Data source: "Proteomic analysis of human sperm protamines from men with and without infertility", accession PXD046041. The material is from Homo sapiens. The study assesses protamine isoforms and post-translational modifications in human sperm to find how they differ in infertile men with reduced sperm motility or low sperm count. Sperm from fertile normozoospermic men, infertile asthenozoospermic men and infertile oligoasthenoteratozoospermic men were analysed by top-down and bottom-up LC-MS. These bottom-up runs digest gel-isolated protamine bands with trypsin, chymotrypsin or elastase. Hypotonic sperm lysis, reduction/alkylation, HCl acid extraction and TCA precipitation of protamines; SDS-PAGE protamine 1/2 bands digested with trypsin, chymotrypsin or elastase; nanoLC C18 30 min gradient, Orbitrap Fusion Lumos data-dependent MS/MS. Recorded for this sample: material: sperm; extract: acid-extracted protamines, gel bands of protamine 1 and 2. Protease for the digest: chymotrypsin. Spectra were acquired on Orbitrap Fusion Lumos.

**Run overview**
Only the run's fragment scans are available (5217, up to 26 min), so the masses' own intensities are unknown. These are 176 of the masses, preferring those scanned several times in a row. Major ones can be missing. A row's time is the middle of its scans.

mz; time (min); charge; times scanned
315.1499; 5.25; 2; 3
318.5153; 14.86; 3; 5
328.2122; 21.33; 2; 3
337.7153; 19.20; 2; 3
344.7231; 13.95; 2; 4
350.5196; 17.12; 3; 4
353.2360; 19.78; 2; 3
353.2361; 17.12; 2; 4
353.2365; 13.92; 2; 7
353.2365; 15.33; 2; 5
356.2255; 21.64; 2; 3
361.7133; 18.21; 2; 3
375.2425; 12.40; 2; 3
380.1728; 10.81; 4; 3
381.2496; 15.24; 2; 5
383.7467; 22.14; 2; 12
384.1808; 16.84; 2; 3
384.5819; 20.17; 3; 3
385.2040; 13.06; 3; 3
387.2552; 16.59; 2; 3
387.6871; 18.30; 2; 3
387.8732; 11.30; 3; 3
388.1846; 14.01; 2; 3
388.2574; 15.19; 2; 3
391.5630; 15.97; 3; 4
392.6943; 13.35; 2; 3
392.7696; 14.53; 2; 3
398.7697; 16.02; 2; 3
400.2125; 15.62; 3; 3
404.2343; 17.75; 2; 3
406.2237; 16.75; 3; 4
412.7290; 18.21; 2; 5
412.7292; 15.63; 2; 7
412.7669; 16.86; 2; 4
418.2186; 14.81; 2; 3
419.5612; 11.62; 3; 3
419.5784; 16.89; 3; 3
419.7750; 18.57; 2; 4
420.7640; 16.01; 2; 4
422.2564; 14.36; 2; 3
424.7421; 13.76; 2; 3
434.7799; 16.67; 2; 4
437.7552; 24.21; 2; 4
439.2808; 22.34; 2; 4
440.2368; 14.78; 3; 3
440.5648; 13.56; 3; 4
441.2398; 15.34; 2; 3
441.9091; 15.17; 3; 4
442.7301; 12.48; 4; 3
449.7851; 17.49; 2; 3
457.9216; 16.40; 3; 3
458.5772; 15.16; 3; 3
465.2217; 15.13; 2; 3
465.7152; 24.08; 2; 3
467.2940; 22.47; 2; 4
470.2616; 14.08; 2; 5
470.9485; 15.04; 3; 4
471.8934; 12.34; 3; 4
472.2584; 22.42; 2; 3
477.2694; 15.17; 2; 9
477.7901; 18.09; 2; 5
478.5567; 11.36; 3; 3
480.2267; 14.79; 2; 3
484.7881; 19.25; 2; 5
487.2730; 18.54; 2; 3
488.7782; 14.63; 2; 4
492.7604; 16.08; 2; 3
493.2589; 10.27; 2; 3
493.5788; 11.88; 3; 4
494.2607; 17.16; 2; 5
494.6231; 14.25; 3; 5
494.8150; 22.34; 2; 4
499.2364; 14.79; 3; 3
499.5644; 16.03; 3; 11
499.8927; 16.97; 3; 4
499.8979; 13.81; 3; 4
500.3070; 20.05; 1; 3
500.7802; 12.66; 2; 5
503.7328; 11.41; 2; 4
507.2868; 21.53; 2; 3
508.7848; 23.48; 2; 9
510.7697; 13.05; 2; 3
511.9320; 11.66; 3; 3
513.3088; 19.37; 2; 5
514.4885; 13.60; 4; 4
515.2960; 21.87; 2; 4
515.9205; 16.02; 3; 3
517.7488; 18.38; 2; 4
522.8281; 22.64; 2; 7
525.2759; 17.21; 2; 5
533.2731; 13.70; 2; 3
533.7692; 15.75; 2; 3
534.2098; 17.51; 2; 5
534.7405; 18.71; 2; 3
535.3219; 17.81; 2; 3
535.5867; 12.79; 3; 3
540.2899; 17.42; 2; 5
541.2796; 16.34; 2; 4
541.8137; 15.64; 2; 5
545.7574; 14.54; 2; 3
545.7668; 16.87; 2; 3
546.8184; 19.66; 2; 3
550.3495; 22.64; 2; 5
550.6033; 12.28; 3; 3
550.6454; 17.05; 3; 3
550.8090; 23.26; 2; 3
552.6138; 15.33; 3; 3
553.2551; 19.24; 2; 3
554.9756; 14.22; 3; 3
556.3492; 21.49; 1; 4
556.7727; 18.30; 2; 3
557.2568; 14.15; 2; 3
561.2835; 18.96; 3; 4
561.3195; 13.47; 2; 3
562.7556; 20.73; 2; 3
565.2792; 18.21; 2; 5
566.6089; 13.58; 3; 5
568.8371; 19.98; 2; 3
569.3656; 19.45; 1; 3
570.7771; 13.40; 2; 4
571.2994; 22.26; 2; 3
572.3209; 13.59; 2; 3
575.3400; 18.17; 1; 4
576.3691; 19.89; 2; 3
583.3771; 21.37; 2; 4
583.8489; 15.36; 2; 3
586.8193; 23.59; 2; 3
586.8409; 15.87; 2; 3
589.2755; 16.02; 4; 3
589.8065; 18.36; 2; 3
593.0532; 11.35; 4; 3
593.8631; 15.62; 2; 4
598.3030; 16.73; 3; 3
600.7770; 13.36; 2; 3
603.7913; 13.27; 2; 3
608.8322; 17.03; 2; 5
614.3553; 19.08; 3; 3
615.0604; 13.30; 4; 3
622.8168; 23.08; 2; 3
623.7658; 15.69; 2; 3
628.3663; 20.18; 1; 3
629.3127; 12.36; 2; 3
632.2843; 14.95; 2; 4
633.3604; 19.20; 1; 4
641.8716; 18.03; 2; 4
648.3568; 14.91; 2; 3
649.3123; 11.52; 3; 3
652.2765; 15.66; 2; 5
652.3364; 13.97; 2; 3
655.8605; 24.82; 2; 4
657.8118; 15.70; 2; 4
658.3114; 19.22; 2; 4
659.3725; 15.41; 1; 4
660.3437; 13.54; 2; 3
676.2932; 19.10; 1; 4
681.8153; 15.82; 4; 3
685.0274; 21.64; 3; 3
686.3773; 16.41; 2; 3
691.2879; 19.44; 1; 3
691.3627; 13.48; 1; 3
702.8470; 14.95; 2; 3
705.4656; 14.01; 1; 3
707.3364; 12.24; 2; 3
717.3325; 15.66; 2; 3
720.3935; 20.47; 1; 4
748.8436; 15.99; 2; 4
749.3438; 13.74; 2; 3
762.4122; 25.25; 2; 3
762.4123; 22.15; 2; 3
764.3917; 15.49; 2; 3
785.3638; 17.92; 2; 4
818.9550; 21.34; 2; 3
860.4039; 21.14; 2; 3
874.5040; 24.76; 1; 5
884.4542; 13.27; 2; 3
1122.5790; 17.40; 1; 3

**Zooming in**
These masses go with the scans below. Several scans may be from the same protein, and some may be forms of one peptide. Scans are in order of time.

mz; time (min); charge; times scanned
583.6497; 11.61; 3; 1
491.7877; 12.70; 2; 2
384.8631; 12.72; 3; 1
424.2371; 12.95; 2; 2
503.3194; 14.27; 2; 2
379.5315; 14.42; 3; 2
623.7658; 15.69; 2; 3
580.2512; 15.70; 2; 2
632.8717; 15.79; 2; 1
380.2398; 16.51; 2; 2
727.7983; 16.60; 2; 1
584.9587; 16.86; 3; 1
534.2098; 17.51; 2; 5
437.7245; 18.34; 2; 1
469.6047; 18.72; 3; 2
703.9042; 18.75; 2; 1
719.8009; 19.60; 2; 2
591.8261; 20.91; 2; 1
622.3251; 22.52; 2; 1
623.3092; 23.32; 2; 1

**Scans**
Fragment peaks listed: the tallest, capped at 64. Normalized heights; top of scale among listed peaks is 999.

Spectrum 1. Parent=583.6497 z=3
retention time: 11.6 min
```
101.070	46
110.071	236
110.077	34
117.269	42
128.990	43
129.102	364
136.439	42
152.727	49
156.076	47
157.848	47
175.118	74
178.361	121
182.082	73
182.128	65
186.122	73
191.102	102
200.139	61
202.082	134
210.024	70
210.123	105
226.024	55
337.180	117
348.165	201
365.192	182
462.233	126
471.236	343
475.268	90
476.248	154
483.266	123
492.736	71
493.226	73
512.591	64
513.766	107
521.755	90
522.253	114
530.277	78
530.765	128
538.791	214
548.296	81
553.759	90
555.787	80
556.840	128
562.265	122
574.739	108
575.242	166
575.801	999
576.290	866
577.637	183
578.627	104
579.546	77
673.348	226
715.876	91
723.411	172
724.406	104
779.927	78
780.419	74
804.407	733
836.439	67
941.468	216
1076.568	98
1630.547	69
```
Peak identities: 191.102 is y2 +TA; 576.290 is y6; 673.348 is y7 +P; 337.180 is y7^2; 513.766 is y10^2 +PQQ; 723.411 is b6; 1076.568 is b9 +PQQ; 538.791 is b9^2; 715.876 is b13^2; 779.927 is b14^2 +K; 530.277 is b9-NH3^2; 577.637 is precursor-H2O^3; 101.070 is imm. Q; 110.071 is imm. H
Assignment: KSKEHLPQQPAEGKTA
Estimated confidence: probable
Source protein: IQ domain-containing protein N (IQCN, Q9H0B3)

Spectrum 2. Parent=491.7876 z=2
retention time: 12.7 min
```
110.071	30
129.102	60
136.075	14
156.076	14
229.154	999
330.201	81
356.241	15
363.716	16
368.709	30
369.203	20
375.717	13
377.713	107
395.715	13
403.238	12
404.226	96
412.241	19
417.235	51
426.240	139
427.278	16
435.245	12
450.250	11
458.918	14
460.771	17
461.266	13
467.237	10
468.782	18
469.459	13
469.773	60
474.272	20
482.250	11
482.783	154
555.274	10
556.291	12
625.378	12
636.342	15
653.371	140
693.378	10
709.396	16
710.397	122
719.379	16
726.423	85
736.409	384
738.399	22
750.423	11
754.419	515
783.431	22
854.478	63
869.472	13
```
Peak identities: 229.154 is y2 +PL; 330.201 is y3 +T; 556.291 is y5 +PE; 783.431 is y7 +RA; 854.478 is y8 +A; 356.241 is b3 +KAR; 427.278 is b4 +A; 653.371 is b6 +PE; 754.419 is b7 +T; 377.713 is b7^2; 426.240 is b8^2 +P; 636.342 is b6-NH3; 736.409 is b7-H2O; 368.709 is b7-H2O^2; 369.203 is b7-NH3^2; 417.235 is b8-H2O^2; 625.378 is a6; 726.423 is a7; 482.783 is precursor-H2O^2
Assignment: KARAPETPL
Estimated confidence: confident
Source protein: IQ domain-containing protein N (IQCN, Q9H0B3)

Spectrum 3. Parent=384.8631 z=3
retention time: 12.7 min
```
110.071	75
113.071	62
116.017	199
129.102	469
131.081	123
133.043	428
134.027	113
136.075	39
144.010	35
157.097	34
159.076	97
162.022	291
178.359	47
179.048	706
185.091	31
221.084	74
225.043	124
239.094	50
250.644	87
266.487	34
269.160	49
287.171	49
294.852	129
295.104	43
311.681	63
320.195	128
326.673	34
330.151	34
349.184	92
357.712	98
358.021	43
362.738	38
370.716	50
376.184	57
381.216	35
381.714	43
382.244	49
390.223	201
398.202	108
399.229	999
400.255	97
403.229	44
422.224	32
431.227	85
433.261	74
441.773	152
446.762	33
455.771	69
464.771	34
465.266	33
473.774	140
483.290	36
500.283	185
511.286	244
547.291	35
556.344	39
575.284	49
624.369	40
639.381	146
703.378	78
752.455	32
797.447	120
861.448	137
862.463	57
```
Peak identities: 179.048 is y1 +C[Carbamidomethyl]; 159.076 is b2 +GT; 287.171 is b3 +K; 400.255 is b4 +I; 357.712 is b7^2 +KDA; 861.448 is b8 +M[Oxidation]; 431.227 is b8^2; 269.160 is b3-H2O; 382.244 is b4-H2O; 797.447 is b8-CH4SO; 422.224 is b8-H2O^2; 131.081 is a2; 133.043 is imm. C(cam)
Assignment: GTKIKDAM[Oxidation]IC[Carbamidomethyl]
Estimated confidence: confident
Source protein: Chymotrypsinogen A (P00766, Bos taurus), a common contaminant

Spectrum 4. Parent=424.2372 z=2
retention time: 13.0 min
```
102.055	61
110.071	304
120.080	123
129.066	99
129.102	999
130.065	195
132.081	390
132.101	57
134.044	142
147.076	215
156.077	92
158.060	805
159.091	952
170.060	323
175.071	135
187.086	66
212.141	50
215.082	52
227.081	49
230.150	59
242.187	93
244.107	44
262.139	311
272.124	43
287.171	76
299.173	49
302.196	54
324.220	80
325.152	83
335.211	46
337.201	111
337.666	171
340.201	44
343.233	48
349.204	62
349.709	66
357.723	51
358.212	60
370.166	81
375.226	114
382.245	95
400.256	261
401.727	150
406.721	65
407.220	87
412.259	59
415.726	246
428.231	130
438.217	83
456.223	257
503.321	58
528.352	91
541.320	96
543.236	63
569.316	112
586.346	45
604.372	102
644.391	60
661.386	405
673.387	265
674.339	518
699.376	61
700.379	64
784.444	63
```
Peak identities: 134.044 is y1 +D; 262.139 is y2 +K; 375.226 is y3 +I; 503.321 is y4 +K; 604.372 is y5 +T; 661.386 is y6 +G; 244.107 is b2 +WG; 586.346 is b5 +TKI; 357.723 is b6^2 +K; 456.223 is b4-NH3; 569.316 is b5-NH3; 349.204 is b6-NH3^2; 415.726 is precursor-NH3^2; 287.171 is internal GTK; 343.233 is internal TKI; 400.256 is internal GTKI; 159.091 is imm. W
Assignment: WGTKIKD
Estimated confidence: confident
Source protein: Chymotrypsinogen A (P00766, Bos taurus), a common contaminant

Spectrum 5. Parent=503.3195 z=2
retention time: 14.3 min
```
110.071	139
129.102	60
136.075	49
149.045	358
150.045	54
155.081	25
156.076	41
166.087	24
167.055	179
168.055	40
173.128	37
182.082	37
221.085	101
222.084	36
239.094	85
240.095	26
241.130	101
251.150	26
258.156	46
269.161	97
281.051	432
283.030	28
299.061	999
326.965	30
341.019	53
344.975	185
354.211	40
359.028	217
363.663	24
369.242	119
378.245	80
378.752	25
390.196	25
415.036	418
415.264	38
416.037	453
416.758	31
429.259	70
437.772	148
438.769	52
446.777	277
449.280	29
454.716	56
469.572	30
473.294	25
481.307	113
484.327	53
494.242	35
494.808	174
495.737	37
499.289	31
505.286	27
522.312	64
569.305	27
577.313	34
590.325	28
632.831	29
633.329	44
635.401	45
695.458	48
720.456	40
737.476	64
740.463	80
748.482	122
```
Peak identities: 269.161 is y2 +HL; 522.312 is y4 +PR; 635.401 is y5 +I; 748.482 is y6 +I; 258.156 is b2 +TR; 484.327 is b4 +II; 737.476 is b6 +PR; 369.242 is b6^2; 437.772 is b7^2 +H; 251.150 is y2-H2O; 505.286 is y4-NH3; 241.130 is b2-NH3; 354.211 is b3-NH3; 720.456 is b6-NH3; 429.259 is b7-NH3^2; 494.808 is precursor-NH3^2; 110.071 is imm. H
Assignment: TRIIPRHL
Estimated confidence: confident
Source protein: Histone H2A type 1-A (H2AC1, Q96QV6) (or a close relative)

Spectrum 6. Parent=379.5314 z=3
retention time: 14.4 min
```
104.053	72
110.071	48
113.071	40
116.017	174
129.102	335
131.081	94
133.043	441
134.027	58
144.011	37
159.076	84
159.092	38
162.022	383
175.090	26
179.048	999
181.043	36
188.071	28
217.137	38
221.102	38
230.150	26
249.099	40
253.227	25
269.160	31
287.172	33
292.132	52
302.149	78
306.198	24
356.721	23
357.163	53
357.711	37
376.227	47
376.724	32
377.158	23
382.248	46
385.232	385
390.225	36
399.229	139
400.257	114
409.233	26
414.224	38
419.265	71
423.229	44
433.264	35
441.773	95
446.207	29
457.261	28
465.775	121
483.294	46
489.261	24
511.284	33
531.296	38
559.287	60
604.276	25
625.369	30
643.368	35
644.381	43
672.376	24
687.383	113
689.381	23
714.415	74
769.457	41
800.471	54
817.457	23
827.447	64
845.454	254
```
Against scan 3, this peptide measures about 16.00 Da lighter. Shared peaks include scan 3's b2, b3, b4, b7^2 and y1. Moved by the same mass, divided by the ion's charge: scan 3's b8 to 845.454, b8^2 to 423.229.
Peak identities: 179.048 is y1 +C[Carbamidomethyl]; 292.132 is y2 +I; 159.076 is b2 +GT; 287.172 is b3 +K; 400.257 is b4 +I; 714.415 is b7 +KDA; 357.711 is b7^2; 845.454 is b8 +M; 423.229 is b8^2; 269.160 is b3-H2O; 382.248 is b4-H2O; 625.369 is b6-H2O; 827.447 is b8-H2O; 414.224 is b8-H2O^2; 131.081 is a2; 817.457 is a8; 446.207 is internal KDAM; 104.053 is imm. M; 133.043 is imm. C(cam)
Assignment: GTKIKDAMIC[Carbamidomethyl]
Estimated confidence: confident
Source protein: Chymotrypsinogen A (P00766, Bos taurus), a common contaminant

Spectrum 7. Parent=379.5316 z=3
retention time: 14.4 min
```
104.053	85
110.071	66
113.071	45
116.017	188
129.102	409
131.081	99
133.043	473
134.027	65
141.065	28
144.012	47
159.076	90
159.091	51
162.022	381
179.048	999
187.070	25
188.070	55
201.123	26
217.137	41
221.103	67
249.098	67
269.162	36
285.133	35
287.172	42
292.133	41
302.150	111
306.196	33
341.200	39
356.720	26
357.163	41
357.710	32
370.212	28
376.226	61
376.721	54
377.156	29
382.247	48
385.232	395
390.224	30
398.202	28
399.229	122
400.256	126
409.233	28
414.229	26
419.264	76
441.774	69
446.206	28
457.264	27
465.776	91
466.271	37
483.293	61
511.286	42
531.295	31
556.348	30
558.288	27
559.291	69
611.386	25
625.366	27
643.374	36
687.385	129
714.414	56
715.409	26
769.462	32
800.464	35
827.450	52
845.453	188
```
The same precursor as scan 6 and at about the same time. The peaks in common include scan 6's b2, b3, b4, b7, b7^2, b8, y1 and y2.
Peak identities: 179.048 is y1 +C[Carbamidomethyl]; 292.133 is y2 +I; 159.076 is b2 +GT; 287.172 is b3 +K; 400.256 is b4 +I; 643.374 is b6 +KD; 714.414 is b7 +A; 357.710 is b7^2; 845.453 is b8 +M; 141.065 is b2-H2O; 269.162 is b3-H2O; 382.247 is b4-H2O; 625.366 is b6-H2O; 827.450 is b8-H2O; 414.229 is b8-H2O^2; 131.081 is a2; 446.206 is internal KDAM; 104.053 is imm. M; 133.043 is imm. C(cam)
Assignment: GTKIKDAMIC[Carbamidomethyl]
Estimated confidence: confident
Source protein: Chymotrypsinogen A (P00766, Bos taurus), a common contaminant

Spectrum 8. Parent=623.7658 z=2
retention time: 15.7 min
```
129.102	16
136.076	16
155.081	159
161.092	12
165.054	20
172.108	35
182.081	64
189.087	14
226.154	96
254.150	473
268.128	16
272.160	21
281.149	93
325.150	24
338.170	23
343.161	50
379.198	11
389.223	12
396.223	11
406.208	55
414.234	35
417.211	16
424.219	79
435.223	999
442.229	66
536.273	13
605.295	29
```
Peak identities: 182.081 is y1 +Y; 281.149 is y2 +V; 338.170 is y3 +G; 435.223 is y4 +P; 536.273 is y5 +T; 417.211 is y4-H2O; 605.295 is y6-H2O; 155.081 is internal PG; 161.092 is internal ST-CO; 189.087 is internal ST; 254.150 is internal PGV; 343.161 is internal STPG; 136.076 is imm. Y
Assignment: SSTC[Carbamidomethyl]STSTPGVY
Estimated confidence: probable
Source protein: Chymotrypsinogen A (P00766, Bos taurus), a common contaminant

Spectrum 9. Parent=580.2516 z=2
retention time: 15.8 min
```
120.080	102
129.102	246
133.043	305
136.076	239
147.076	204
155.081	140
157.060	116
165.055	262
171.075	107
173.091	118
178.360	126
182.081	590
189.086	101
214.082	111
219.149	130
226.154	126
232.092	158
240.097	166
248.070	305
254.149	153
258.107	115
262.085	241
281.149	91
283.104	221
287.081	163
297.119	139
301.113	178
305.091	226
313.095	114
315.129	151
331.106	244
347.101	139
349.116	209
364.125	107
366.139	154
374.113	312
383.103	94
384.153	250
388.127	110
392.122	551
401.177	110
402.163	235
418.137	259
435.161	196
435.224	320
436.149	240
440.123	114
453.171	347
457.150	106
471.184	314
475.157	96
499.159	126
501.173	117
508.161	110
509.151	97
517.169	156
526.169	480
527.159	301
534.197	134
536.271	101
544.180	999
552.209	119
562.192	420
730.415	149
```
Relative to scan 8, this peptide measures about 87.03 Da lighter. Shared peaks include that scan's y1, y2, y4 and y5.
Peak identities: 182.081 is y1 +Y; 281.149 is y2 +V; 435.224 is y4 +PG; 536.271 is y5 +T; 189.086 is b2 +ST; 349.116 is b3 +C[Carbamidomethyl]; 436.149 is b4 +S; 171.075 is b2-H2O; 331.106 is b3-H2O; 418.137 is b4-H2O; 133.043 is imm. C(cam); 136.076 is imm. Y
Assignment: STC[Carbamidomethyl]STSTPGVY
Estimated confidence: confident
Source protein: Chymotrypsinogen A (P00766, Bos taurus), a common contaminant

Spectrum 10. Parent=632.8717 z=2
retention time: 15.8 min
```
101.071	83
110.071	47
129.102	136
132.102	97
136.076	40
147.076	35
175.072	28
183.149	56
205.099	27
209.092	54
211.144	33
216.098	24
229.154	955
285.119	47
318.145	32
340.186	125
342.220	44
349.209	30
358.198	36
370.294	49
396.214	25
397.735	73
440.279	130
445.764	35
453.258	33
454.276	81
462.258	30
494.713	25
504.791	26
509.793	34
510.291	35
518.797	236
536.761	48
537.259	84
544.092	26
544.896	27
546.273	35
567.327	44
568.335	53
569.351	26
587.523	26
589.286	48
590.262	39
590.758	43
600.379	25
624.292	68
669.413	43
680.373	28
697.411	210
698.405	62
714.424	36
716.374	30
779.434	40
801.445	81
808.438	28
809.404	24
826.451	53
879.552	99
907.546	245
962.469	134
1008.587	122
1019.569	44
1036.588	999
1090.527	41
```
Peak identities: 132.102 is y1 +L; 229.154 is y2 +P; 358.198 is y3 +E; 568.335 is y5 +PI; 342.220 is b3 +GKR; 569.351 is b5 +IN; 697.411 is b6 +Q; 349.209 is b6^2; 397.735 is b7^2 +P; 907.546 is b8 +I; 454.276 is b8^2; 1036.588 is b9 +E; 518.797 is b9^2; 567.327 is b10^2 +P; 211.144 is y2-H2O; 340.186 is y3-H2O; 445.764 is b8-NH3^2; 1019.569 is b9-NH3; 509.793 is b9-H2O^2; 669.413 is a6; 879.552 is a8; 1008.587 is a9; 101.071 is imm. Q; 510.291 is b9-H2O^2+i
Assignment: GKRINQPIEPL
Estimated confidence: confident
Source protein: Cilia- and flagella-associated protein 90 (CFAP90, A4QMS7)

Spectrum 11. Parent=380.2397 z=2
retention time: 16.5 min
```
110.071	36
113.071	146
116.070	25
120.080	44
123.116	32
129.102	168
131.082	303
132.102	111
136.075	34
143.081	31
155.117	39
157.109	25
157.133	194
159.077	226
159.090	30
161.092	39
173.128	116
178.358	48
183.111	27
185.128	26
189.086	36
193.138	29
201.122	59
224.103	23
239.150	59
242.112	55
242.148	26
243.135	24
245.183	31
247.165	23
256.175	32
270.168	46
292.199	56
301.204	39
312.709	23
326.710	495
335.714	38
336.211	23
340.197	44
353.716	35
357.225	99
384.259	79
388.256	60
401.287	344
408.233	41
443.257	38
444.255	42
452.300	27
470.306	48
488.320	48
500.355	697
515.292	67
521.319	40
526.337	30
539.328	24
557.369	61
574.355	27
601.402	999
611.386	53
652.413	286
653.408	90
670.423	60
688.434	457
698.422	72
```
Peak identities: 132.102 is y1 +L; 245.183 is y2 +I; 401.287 is y3 +R; 500.355 is y4 +V; 601.402 is y5 +T; 301.204 is y5^2; 688.434 is y6 +S; 159.077 is b2 +AS; 515.292 is b5 +TVR; 384.259 is y3-NH3; 292.199 is y5-H2O^2; 670.423 is y6-H2O; 335.714 is y6-H2O^2; 242.112 is b3-H2O; 131.082 is a2; 161.092 is internal ST-CO; 173.128 is internal TV-CO; 183.111 is internal TV-H2O; 189.086 is internal ST; 201.122 is internal TV; 256.175 is internal VR; 357.225 is internal TVR; 444.255 is internal STVR; 470.306 is internal TVRI
Assignment: ASTVRIL
Estimated confidence: confident
Source protein: Cytochrome c oxidase subunit 5A, mitochondrial (COX5A, P20674)

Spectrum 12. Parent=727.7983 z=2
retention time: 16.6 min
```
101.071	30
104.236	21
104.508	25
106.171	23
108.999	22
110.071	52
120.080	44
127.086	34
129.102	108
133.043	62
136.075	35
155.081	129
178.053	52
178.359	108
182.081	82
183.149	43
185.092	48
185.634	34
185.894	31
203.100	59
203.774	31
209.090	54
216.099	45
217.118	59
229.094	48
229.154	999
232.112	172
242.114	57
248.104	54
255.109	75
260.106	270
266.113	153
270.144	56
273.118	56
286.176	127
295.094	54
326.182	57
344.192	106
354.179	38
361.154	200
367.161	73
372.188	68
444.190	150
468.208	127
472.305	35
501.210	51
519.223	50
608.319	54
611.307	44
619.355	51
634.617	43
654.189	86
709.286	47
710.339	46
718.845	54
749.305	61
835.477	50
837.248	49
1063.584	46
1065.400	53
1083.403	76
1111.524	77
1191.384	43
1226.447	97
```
Peak identities: 229.154 is y2 +PL; 286.176 is y3 +G; 749.305 is y8; 1083.403 is y11 +SSC[Carbamidomethyl]; 216.099 is b3 +GAS; 273.118 is b4 +G; 372.188 is b5 +V; 1226.447 is b14; 1065.400 is y11-H2O; 255.109 is b4-H2O; 354.179 is b5-H2O; 101.071 is a2; 344.192 is a5; 133.043 is imm. C(cam)
Assignment: GASGVSSC[Carbamidomethyl]M[Oxidation]GDSGGPL
Estimated confidence: probable
Source protein: Chymotrypsinogen A (P00766, Bos taurus) (or a close relative), a common contaminant

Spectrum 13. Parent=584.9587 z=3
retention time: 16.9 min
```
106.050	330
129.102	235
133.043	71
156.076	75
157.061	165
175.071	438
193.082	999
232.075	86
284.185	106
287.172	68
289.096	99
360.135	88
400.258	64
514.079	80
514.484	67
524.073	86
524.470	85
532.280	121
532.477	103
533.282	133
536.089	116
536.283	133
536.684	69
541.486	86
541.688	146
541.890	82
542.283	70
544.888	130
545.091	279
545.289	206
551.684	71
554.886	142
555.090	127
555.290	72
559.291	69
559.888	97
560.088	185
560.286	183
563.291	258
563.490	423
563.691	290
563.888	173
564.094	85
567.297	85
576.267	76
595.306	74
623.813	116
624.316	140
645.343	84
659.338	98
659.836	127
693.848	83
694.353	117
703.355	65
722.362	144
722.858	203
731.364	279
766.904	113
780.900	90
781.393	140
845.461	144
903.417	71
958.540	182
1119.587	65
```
Against scan 7, this peptide measures about 616.28 Da heavier. The peaks in common include that scan's b3, b4 and b8.
Peak identities: 106.050 is y1 +S; 193.082 is y2 +S; 287.172 is b3 +GTK; 400.258 is b4 +I; 845.461 is b8; 958.540 is b9 +I; 595.306 is b11^2 +C[Carbamidomethyl]A; 623.813 is b12^2 +G; 659.338 is b13^2 +A; 731.364 is b15^2 +SG; 780.900 is b16^2 +V; 175.071 is y2-H2O; 693.848 is b14-H2O^2; 722.362 is b15-H2O^2; 722.858 is b15-NH3^2; 289.096 is internal C[Carbamidomethyl]AG; 360.135 is internal C[Carbamidomethyl]AGA; 133.043 is imm. C(cam); 624.316 is b12^2+i; 659.836 is b13^2+i; 694.353 is b14-H2O^2+i
Assignment: GTKIKDAMIC[Carbamidomethyl]AGASGVSS
Estimated confidence: confident
Source protein: Chymotrypsinogen A (P00766, Bos taurus), a common contaminant

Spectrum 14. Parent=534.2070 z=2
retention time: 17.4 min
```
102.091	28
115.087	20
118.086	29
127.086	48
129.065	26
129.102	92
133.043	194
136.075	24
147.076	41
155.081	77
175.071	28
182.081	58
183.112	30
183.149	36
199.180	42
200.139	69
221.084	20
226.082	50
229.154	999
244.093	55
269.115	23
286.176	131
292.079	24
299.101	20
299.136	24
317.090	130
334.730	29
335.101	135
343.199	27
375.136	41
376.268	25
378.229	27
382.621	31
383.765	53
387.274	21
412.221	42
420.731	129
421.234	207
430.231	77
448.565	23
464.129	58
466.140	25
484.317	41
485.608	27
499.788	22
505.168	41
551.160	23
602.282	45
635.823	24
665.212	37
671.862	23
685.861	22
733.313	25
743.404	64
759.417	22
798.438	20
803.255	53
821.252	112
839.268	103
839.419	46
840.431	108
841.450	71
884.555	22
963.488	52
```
Relative to scan 12, the neutral mass is about 387.18 Da lighter. Shared peaks include scan 12's y2 and y3. Shifted by that mass: scan 12's b14 to 839.268 (b9 here).
Peak identities: 229.154 is y2 +PL; 286.176 is y3 +G; 343.199 is y4 +G; 430.231 is y5 +S; 602.282 is y7 +GD; 733.313 is y8 +M; 175.071 is b2 +SS; 335.101 is b3 +C[Carbamidomethyl]; 466.140 is b4 +M; 839.268 is b9; 412.221 is y5-H2O; 317.090 is b3-H2O; 821.252 is b9-H2O; 147.076 is a2; 127.086 is internal GP-CO; 155.081 is internal GP; 292.079 is internal C[Carbamidomethyl]M; 299.136 is internal SGGP; 464.129 is internal C[Carbamidomethyl]MGD; 133.043 is imm. C(cam)
Assignment: SSC[Carbamidomethyl]MGDSGGPL
Estimated confidence: probable
Source protein: Chymotrypsinogen A (P00766, Bos taurus) (or a close relative), a common contaminant

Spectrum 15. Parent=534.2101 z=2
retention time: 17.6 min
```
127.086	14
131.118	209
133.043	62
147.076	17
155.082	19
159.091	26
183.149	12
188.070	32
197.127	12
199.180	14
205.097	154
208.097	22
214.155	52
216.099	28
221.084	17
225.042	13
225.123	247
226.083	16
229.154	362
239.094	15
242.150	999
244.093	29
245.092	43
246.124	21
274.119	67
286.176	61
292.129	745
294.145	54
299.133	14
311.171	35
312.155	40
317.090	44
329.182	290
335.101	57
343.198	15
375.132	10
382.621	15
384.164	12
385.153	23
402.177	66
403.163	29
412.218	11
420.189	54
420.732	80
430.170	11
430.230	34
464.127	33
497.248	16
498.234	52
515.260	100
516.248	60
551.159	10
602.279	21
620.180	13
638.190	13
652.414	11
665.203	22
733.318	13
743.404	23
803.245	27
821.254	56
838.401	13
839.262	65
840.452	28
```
Same precursor as scan 14 and at about the same time. Shared peaks include scan 14's b3, b9, y2, y3, y4, y5, y7 and y8.
Peak identities: 229.154 is y2 +PL; 286.176 is y3 +G; 343.198 is y4 +G; 430.230 is y5 +S; 602.279 is y7 +GD; 733.318 is y8 +M; 335.101 is b3 +SSC[Carbamidomethyl]; 638.190 is b6 +MGD; 839.262 is b9 +SGG; 412.218 is y5-H2O; 317.090 is b3-H2O; 620.180 is b6-H2O; 821.254 is b9-H2O; 147.076 is a2; 133.043 is imm. C(cam)
Assignment: SSC[Carbamidomethyl]MGDSGGPL
Estimated confidence: confident
Source protein: Chymotrypsinogen A (P00766, Bos taurus) (or a close relative), a common contaminant

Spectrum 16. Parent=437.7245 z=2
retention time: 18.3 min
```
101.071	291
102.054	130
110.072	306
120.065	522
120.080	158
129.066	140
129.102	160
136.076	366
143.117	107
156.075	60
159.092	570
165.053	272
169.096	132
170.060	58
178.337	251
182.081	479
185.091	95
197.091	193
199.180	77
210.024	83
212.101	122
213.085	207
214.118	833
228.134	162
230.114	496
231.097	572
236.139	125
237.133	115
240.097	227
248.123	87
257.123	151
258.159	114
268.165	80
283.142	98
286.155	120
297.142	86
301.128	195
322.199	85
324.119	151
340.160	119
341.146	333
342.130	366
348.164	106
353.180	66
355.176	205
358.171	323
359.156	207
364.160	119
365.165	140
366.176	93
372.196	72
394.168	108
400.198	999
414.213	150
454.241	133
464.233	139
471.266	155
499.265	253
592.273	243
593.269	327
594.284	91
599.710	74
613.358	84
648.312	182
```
Peak identities: 120.065 is y1 +T; 248.123 is y2 +Q; 214.118 is b2 +VN; 400.198 is b3 +W; 499.265 is b4 +V; 102.054 is y1-H2O; 230.114 is y2-H2O; 231.097 is y2-NH3; 358.171 is y3-H2O; 359.156 is y3-NH3; 197.091 is b2-NH3; 414.213 is internal WVQ; 101.071 is imm. Q; 159.092 is imm. W
Assignment: VNWVQQT
Estimated confidence: confident
Source protein: Chymotrypsinogen A (P00766, Bos taurus), a common contaminant

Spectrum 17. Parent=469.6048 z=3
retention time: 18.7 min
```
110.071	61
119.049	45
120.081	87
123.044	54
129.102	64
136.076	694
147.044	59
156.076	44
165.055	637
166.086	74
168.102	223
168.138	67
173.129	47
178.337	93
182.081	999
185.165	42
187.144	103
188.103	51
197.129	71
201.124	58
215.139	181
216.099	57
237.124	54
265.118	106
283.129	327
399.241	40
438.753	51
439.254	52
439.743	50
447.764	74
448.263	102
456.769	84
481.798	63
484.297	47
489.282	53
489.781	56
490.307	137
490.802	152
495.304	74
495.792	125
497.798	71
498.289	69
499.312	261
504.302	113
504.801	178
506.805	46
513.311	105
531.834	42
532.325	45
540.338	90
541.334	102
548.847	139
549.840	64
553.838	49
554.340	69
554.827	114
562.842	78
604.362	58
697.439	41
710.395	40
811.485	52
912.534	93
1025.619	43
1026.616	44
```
Peak identities: 182.081 is y1 +Y; 283.129 is y2 +T; 399.241 is b3 +ELR; 697.439 is b6 +KGI; 811.485 is b7 +N; 912.534 is b8 +T; 456.769 is b8^2; 1025.619 is b9 +L; 513.311 is b9^2; 562.842 is b10^2 +V; 265.118 is y2-H2O; 495.792 is y9-H2O^2; 447.764 is b8-H2O^2; 448.263 is b8-NH3^2; 504.302 is b9-H2O^2; 504.801 is b9-NH3^2; 553.838 is b10-H2O^2; 554.340 is b10-NH3^2; 604.362 is b11-H2O^2; 215.139 is a2; 173.129 is internal VT-CO; 188.103 is internal NT-CO; 201.124 is internal VT; 216.099 is internal NT; 136.076 is imm. Y; 1026.616 is b9+i
Assignment: ELRKGINTLVTY
Estimated confidence: confident
Source protein: Cytochrome c oxidase subunit 5A, mitochondrial (COX5A, P20674)

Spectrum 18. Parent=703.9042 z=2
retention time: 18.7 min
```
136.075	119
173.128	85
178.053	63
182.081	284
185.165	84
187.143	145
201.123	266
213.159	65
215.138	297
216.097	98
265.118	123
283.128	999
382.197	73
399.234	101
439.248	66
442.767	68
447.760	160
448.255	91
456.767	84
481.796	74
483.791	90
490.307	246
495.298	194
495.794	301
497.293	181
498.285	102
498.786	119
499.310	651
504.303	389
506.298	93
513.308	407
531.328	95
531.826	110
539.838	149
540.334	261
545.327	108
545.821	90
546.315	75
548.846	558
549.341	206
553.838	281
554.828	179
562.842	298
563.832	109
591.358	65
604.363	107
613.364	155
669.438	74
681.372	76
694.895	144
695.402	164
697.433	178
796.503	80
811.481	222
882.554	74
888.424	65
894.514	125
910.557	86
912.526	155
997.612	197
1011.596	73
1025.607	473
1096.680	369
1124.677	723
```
Same neutral mass as scan 17, in a different charge state and at about the same time. The peaks in common include that scan's b7, b8, b8^2, b9, b9^2, b10^2, y1 and y2.
Peak identities: 182.081 is y1 +Y; 283.128 is y2 +T; 382.197 is y3 +V; 399.234 is b3 +ELR; 697.433 is b6 +KGI; 811.481 is b7 +N; 912.526 is b8 +T; 456.767 is b8^2; 1025.607 is b9 +L; 513.308 is b9^2; 1124.677 is b10 +V; 562.842 is b10^2; 613.364 is b11^2 +T; 265.118 is y2-H2O; 894.514 is b8-H2O; 447.760 is b8-H2O^2; 448.255 is b8-NH3^2; 504.303 is b9-H2O^2; 553.838 is b10-H2O^2; 604.363 is b11-H2O^2; 215.138 is a2; 669.438 is a6; 997.612 is a9; 1096.680 is a10; 694.895 is precursor-H2O^2; 173.128 is internal VT-CO; 185.165 is internal LV-CO; 201.123 is internal VT; 213.159 is internal LV; 216.097 is internal NT; 136.075 is imm. Y; 695.402 is precursor-H2O^2+i
Assignment: ELRKGINTLVTY
Estimated confidence: confident
Source protein: Cytochrome c oxidase subunit 5A, mitochondrial (COX5A, P20674)

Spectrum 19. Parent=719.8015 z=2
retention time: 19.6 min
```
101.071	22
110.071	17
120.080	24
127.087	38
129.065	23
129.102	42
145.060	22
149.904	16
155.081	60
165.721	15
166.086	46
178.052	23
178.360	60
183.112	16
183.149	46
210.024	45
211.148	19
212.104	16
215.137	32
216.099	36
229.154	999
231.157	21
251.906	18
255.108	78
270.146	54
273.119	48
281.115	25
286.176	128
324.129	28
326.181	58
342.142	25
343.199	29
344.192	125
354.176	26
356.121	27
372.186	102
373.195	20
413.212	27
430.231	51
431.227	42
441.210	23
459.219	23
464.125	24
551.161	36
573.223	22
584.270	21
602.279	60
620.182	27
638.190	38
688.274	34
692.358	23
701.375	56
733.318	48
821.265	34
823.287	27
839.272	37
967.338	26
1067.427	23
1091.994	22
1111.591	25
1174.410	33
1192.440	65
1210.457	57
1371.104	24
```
Relative to scan 12, the neutral mass is about 15.99 Da lighter. Shared peaks include that scan's b3, b4, b5, y2 and y3. Shifted by that mass: that scan's b14 to 1210.457, y8 to 733.318, y11 to 1067.427.
Peak identities: 229.154 is y2 +PL; 286.176 is y3 +G; 343.199 is y4 +G; 430.231 is y5 +S; 602.279 is y7 +GD; 733.318 is y8 +M; 1067.427 is y11 +SSC[Carbamidomethyl]; 129.065 is b2 +GA; 216.099 is b3 +S; 273.119 is b4 +G; 372.186 is b5 +V; 459.219 is b6 +S; 1210.457 is b14; 584.270 is y7-H2O; 255.108 is b4-H2O; 354.176 is b5-H2O; 441.210 is b6-H2O; 688.274 is b8-H2O; 1192.440 is b14-H2O; 101.071 is a2; 344.192 is a5; 431.227 is a6; 127.087 is internal GP-CO; 145.060 is internal SG; 155.081 is internal GP; 212.104 is internal GGP; 464.125 is internal C[Carbamidomethyl]MGD
Assignment: GASGVSSC[Carbamidomethyl]MGDSGGPL
Estimated confidence: confident
Source protein: Chymotrypsinogen A (P00766, Bos taurus) (or a close relative), a common contaminant

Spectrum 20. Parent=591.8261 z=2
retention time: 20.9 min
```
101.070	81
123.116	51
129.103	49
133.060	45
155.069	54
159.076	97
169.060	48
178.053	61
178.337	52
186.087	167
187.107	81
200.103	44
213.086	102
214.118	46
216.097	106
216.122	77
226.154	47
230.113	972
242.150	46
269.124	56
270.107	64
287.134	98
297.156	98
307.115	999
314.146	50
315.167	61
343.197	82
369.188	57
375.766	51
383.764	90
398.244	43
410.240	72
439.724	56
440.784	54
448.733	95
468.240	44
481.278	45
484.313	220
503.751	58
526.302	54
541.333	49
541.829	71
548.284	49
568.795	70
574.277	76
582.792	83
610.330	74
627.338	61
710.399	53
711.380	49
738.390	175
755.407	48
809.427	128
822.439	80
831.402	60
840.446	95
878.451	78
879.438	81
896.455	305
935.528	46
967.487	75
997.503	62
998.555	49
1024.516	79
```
Peak identities: 133.060 is y1 +N; 230.113 is y2 +P; 343.197 is y3 +L; 755.407 is y8; 214.118 is b3 +GGV; 315.167 is b4 +T; 627.338 is b7 +IAQ; 840.446 is b10 +GGV; 213.086 is y2-NH3; 738.390 is y8-NH3; 297.156 is b4-H2O; 410.240 is b5-H2O; 481.278 is b6-H2O; 610.330 is b7-NH3; 822.439 is b10-H2O; 935.528 is b11-H2O; 314.146 is internal AQGG; 101.070 is imm. Q
Assignment: GGVTIAQGGVLPN
Estimated confidence: confident
Source protein: Histone H2A type 1-A (H2AC1, Q96QV6) (or a close relative)

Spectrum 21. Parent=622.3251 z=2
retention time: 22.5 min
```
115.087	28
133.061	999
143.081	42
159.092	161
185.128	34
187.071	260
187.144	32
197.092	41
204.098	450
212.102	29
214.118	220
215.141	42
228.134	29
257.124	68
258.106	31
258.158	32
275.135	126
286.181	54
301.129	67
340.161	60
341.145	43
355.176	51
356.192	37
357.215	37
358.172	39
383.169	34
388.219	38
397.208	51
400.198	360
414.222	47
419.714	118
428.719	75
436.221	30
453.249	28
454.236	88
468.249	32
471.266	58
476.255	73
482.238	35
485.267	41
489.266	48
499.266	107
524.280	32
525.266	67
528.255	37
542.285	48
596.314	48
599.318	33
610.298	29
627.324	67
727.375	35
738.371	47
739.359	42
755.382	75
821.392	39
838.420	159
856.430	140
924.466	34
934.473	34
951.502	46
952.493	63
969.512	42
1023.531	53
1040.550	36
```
Compared with scan 16, the neutral mass is about 369.20 Da heavier. Shared peaks include that scan's b2, b3 and b4. Moved by the same mass: that scan's y1 to 489.266 (y5 here).
Peak identities: 133.061 is y1 +N; 204.098 is y2 +A; 275.135 is y3 +A; 388.219 is y4 +L; 489.266 is y5 +T; 214.118 is b2 +VN; 400.198 is b3 +W; 499.266 is b4 +V; 627.324 is b5 +Q; 755.382 is b6 +Q; 856.430 is b7 +T; 969.512 is b8 +L; 1040.550 is b9 +A; 187.071 is y2-NH3; 257.124 is y3-H2O; 258.106 is y3-NH3; 599.318 is y6-H2O; 727.375 is y7-H2O; 197.092 is b2-NH3; 383.169 is b3-NH3; 482.238 is b4-NH3; 610.298 is b5-NH3; 838.420 is b7-H2O; 951.502 is b8-H2O; 952.493 is b8-NH3; 1023.531 is b9-NH3; 115.087 is internal AA-CO; 143.081 is internal AA; 185.128 is internal LA; 187.144 is internal TL-CO; 215.141 is internal TL; 228.134 is internal VQ; 301.129 is internal NW; 340.161 is internal QQT-H2O; 356.192 is internal VQQ; 357.215 is internal TLAA; 358.172 is internal QQT; 528.255 is internal NWVQ; 159.092 is imm. W
Assignment: VNWVQQTLAAN
Estimated confidence: confident
Source protein: Chymotrypsinogen A (P00766, Bos taurus), a common contaminant

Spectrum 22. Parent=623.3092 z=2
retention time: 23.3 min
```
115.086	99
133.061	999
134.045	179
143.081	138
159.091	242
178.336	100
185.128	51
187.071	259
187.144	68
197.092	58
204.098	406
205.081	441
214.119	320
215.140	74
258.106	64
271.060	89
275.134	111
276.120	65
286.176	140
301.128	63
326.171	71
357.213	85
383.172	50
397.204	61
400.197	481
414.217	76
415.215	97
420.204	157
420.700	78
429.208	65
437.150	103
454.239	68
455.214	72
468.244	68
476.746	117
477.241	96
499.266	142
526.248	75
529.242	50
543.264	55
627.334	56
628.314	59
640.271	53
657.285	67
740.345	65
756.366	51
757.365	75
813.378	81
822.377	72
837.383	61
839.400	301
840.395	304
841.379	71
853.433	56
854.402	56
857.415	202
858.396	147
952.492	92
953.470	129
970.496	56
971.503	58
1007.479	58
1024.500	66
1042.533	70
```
Compared with scan 21, the neutral mass is about 1.97 Da heavier. The peaks in common include that scan's b2, b3 and b4.
Peak identities: 134.045 is y1 +N[Deamidated]; 205.081 is y2 +A; 276.120 is y3 +A; 214.119 is b2 +VN; 400.197 is b3 +W; 499.266 is b4 +V; 628.314 is b5 +Q[Deamidated]; 756.366 is b6 +Q; 857.415 is b7 +T; 970.496 is b8 +L; 187.071 is y2-H2O; 258.106 is y3-H2O; 197.092 is b2-NH3; 383.172 is b3-NH3; 839.400 is b7-H2O; 840.395 is b7-NH3; 952.492 is b8-H2O; 953.470 is b8-NH3; 1024.500 is b9-NH3; 286.176 is internal TLA; 357.213 is internal TLAA; 529.242 is internal NWVQ[Deamidated]; 159.091 is imm. W; 971.503 is b8+i
Assignment: VNWVQ[Deamidated]QTLAAN[Deamidated]
Estimated confidence: likely
Next best: VNWVQQ[Deamidated]TLAAN[Deamidated] (unlikely)
Same sequence; the site is what is uncertain.
Source protein: Chymotrypsinogen A (P00766, Bos taurus), a common contaminant

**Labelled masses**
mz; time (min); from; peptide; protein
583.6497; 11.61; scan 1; KSKEHLPQQPAEGKTA; IQCN
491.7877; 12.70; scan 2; KARAPETPL; IQCN
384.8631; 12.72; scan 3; GTKIKDAM[Oxidation]IC[Carbamidomethyl]; Chymotrypsinogen A (P00766) of Bos taurus, a contaminant
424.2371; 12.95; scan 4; WGTKIKD; Chymotrypsinogen A (P00766) of Bos taurus, a contaminant
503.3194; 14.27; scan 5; TRIIPRHL; H2AC1 (or a close relative)
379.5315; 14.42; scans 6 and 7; GTKIKDAMIC[Carbamidomethyl]; Chymotrypsinogen A (P00766) of Bos taurus, a contaminant
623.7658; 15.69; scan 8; SSTC[Carbamidomethyl]STSTPGVY; Chymotrypsinogen A (P00766) of Bos taurus, a contaminant
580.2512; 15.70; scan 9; STC[Carbamidomethyl]STSTPGVY; Chymotrypsinogen A (P00766) of Bos taurus, a contaminant
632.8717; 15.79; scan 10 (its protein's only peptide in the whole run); GKRINQPIEPL; CFAP90 (rests on one peptide)
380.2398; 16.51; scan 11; ASTVRIL; COX5A
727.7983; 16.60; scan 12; GASGVSSC[Carbamidomethyl]M[Oxidation]GDSGGPL; Chymotrypsinogen A (P00766) of Bos taurus (or a close relative), a contaminant
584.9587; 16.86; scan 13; GTKIKDAMIC[Carbamidomethyl]AGASGVSS; Chymotrypsinogen A (P00766) of Bos taurus, a contaminant
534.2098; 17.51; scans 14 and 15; SSC[Carbamidomethyl]MGDSGGPL; Chymotrypsinogen A (P00766) of Bos taurus (or a close relative), a contaminant
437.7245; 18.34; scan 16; VNWVQQT; Chymotrypsinogen A (P00766) of Bos taurus, a contaminant
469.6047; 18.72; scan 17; ELRKGINTLVTY; COX5A
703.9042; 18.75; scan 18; ELRKGINTLVTY; COX5A
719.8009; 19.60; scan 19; GASGVSSC[Carbamidomethyl]MGDSGGPL; Chymotrypsinogen A (P00766) of Bos taurus (or a close relative), a contaminant
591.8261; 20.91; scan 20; GGVTIAQGGVLPN; H2AC1 (or a close relative)
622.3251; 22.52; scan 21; VNWVQQTLAAN; Chymotrypsinogen A (P00766) of Bos taurus, a contaminant
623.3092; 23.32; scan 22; VNWVQ[Deamidated]QTLAAN[Deamidated] (site uncertain); Chymotrypsinogen A (P00766) of Bos taurus, a contaminant

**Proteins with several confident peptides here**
- Scans 1 and 2: 2 peptides of IQ domain-containing protein N (IQCN, Q9H0B3). These scans cover residues 60-75 and 290-298 of its 1180 residues.
- Scans 3, 4, 6, 7, 8, 9, 12, 13, 14, 15, 16, 19, 21 and 22: 9 peptides of Chymotrypsinogen A (P00766, Bos taurus), a common contaminant. These scans cover residues 172-199, 217-228 and 235-245 of its 245 residues. 2 of the peptides could also come from a close relative.
- Scans 5 and 20: 2 peptides of Histone H2A type 1-A (H2AC1, Q96QV6). These scans cover residues 77-84 and 99-111 of its 131 residues. Each could also come from a close relative.
- Scans 11, 17 and 18: 2 peptides of Cytochrome c oxidase subunit 5A, mitochondrial (COX5A, P20674). These scans cover residues 69-80 and 103-109 of its 150 residues.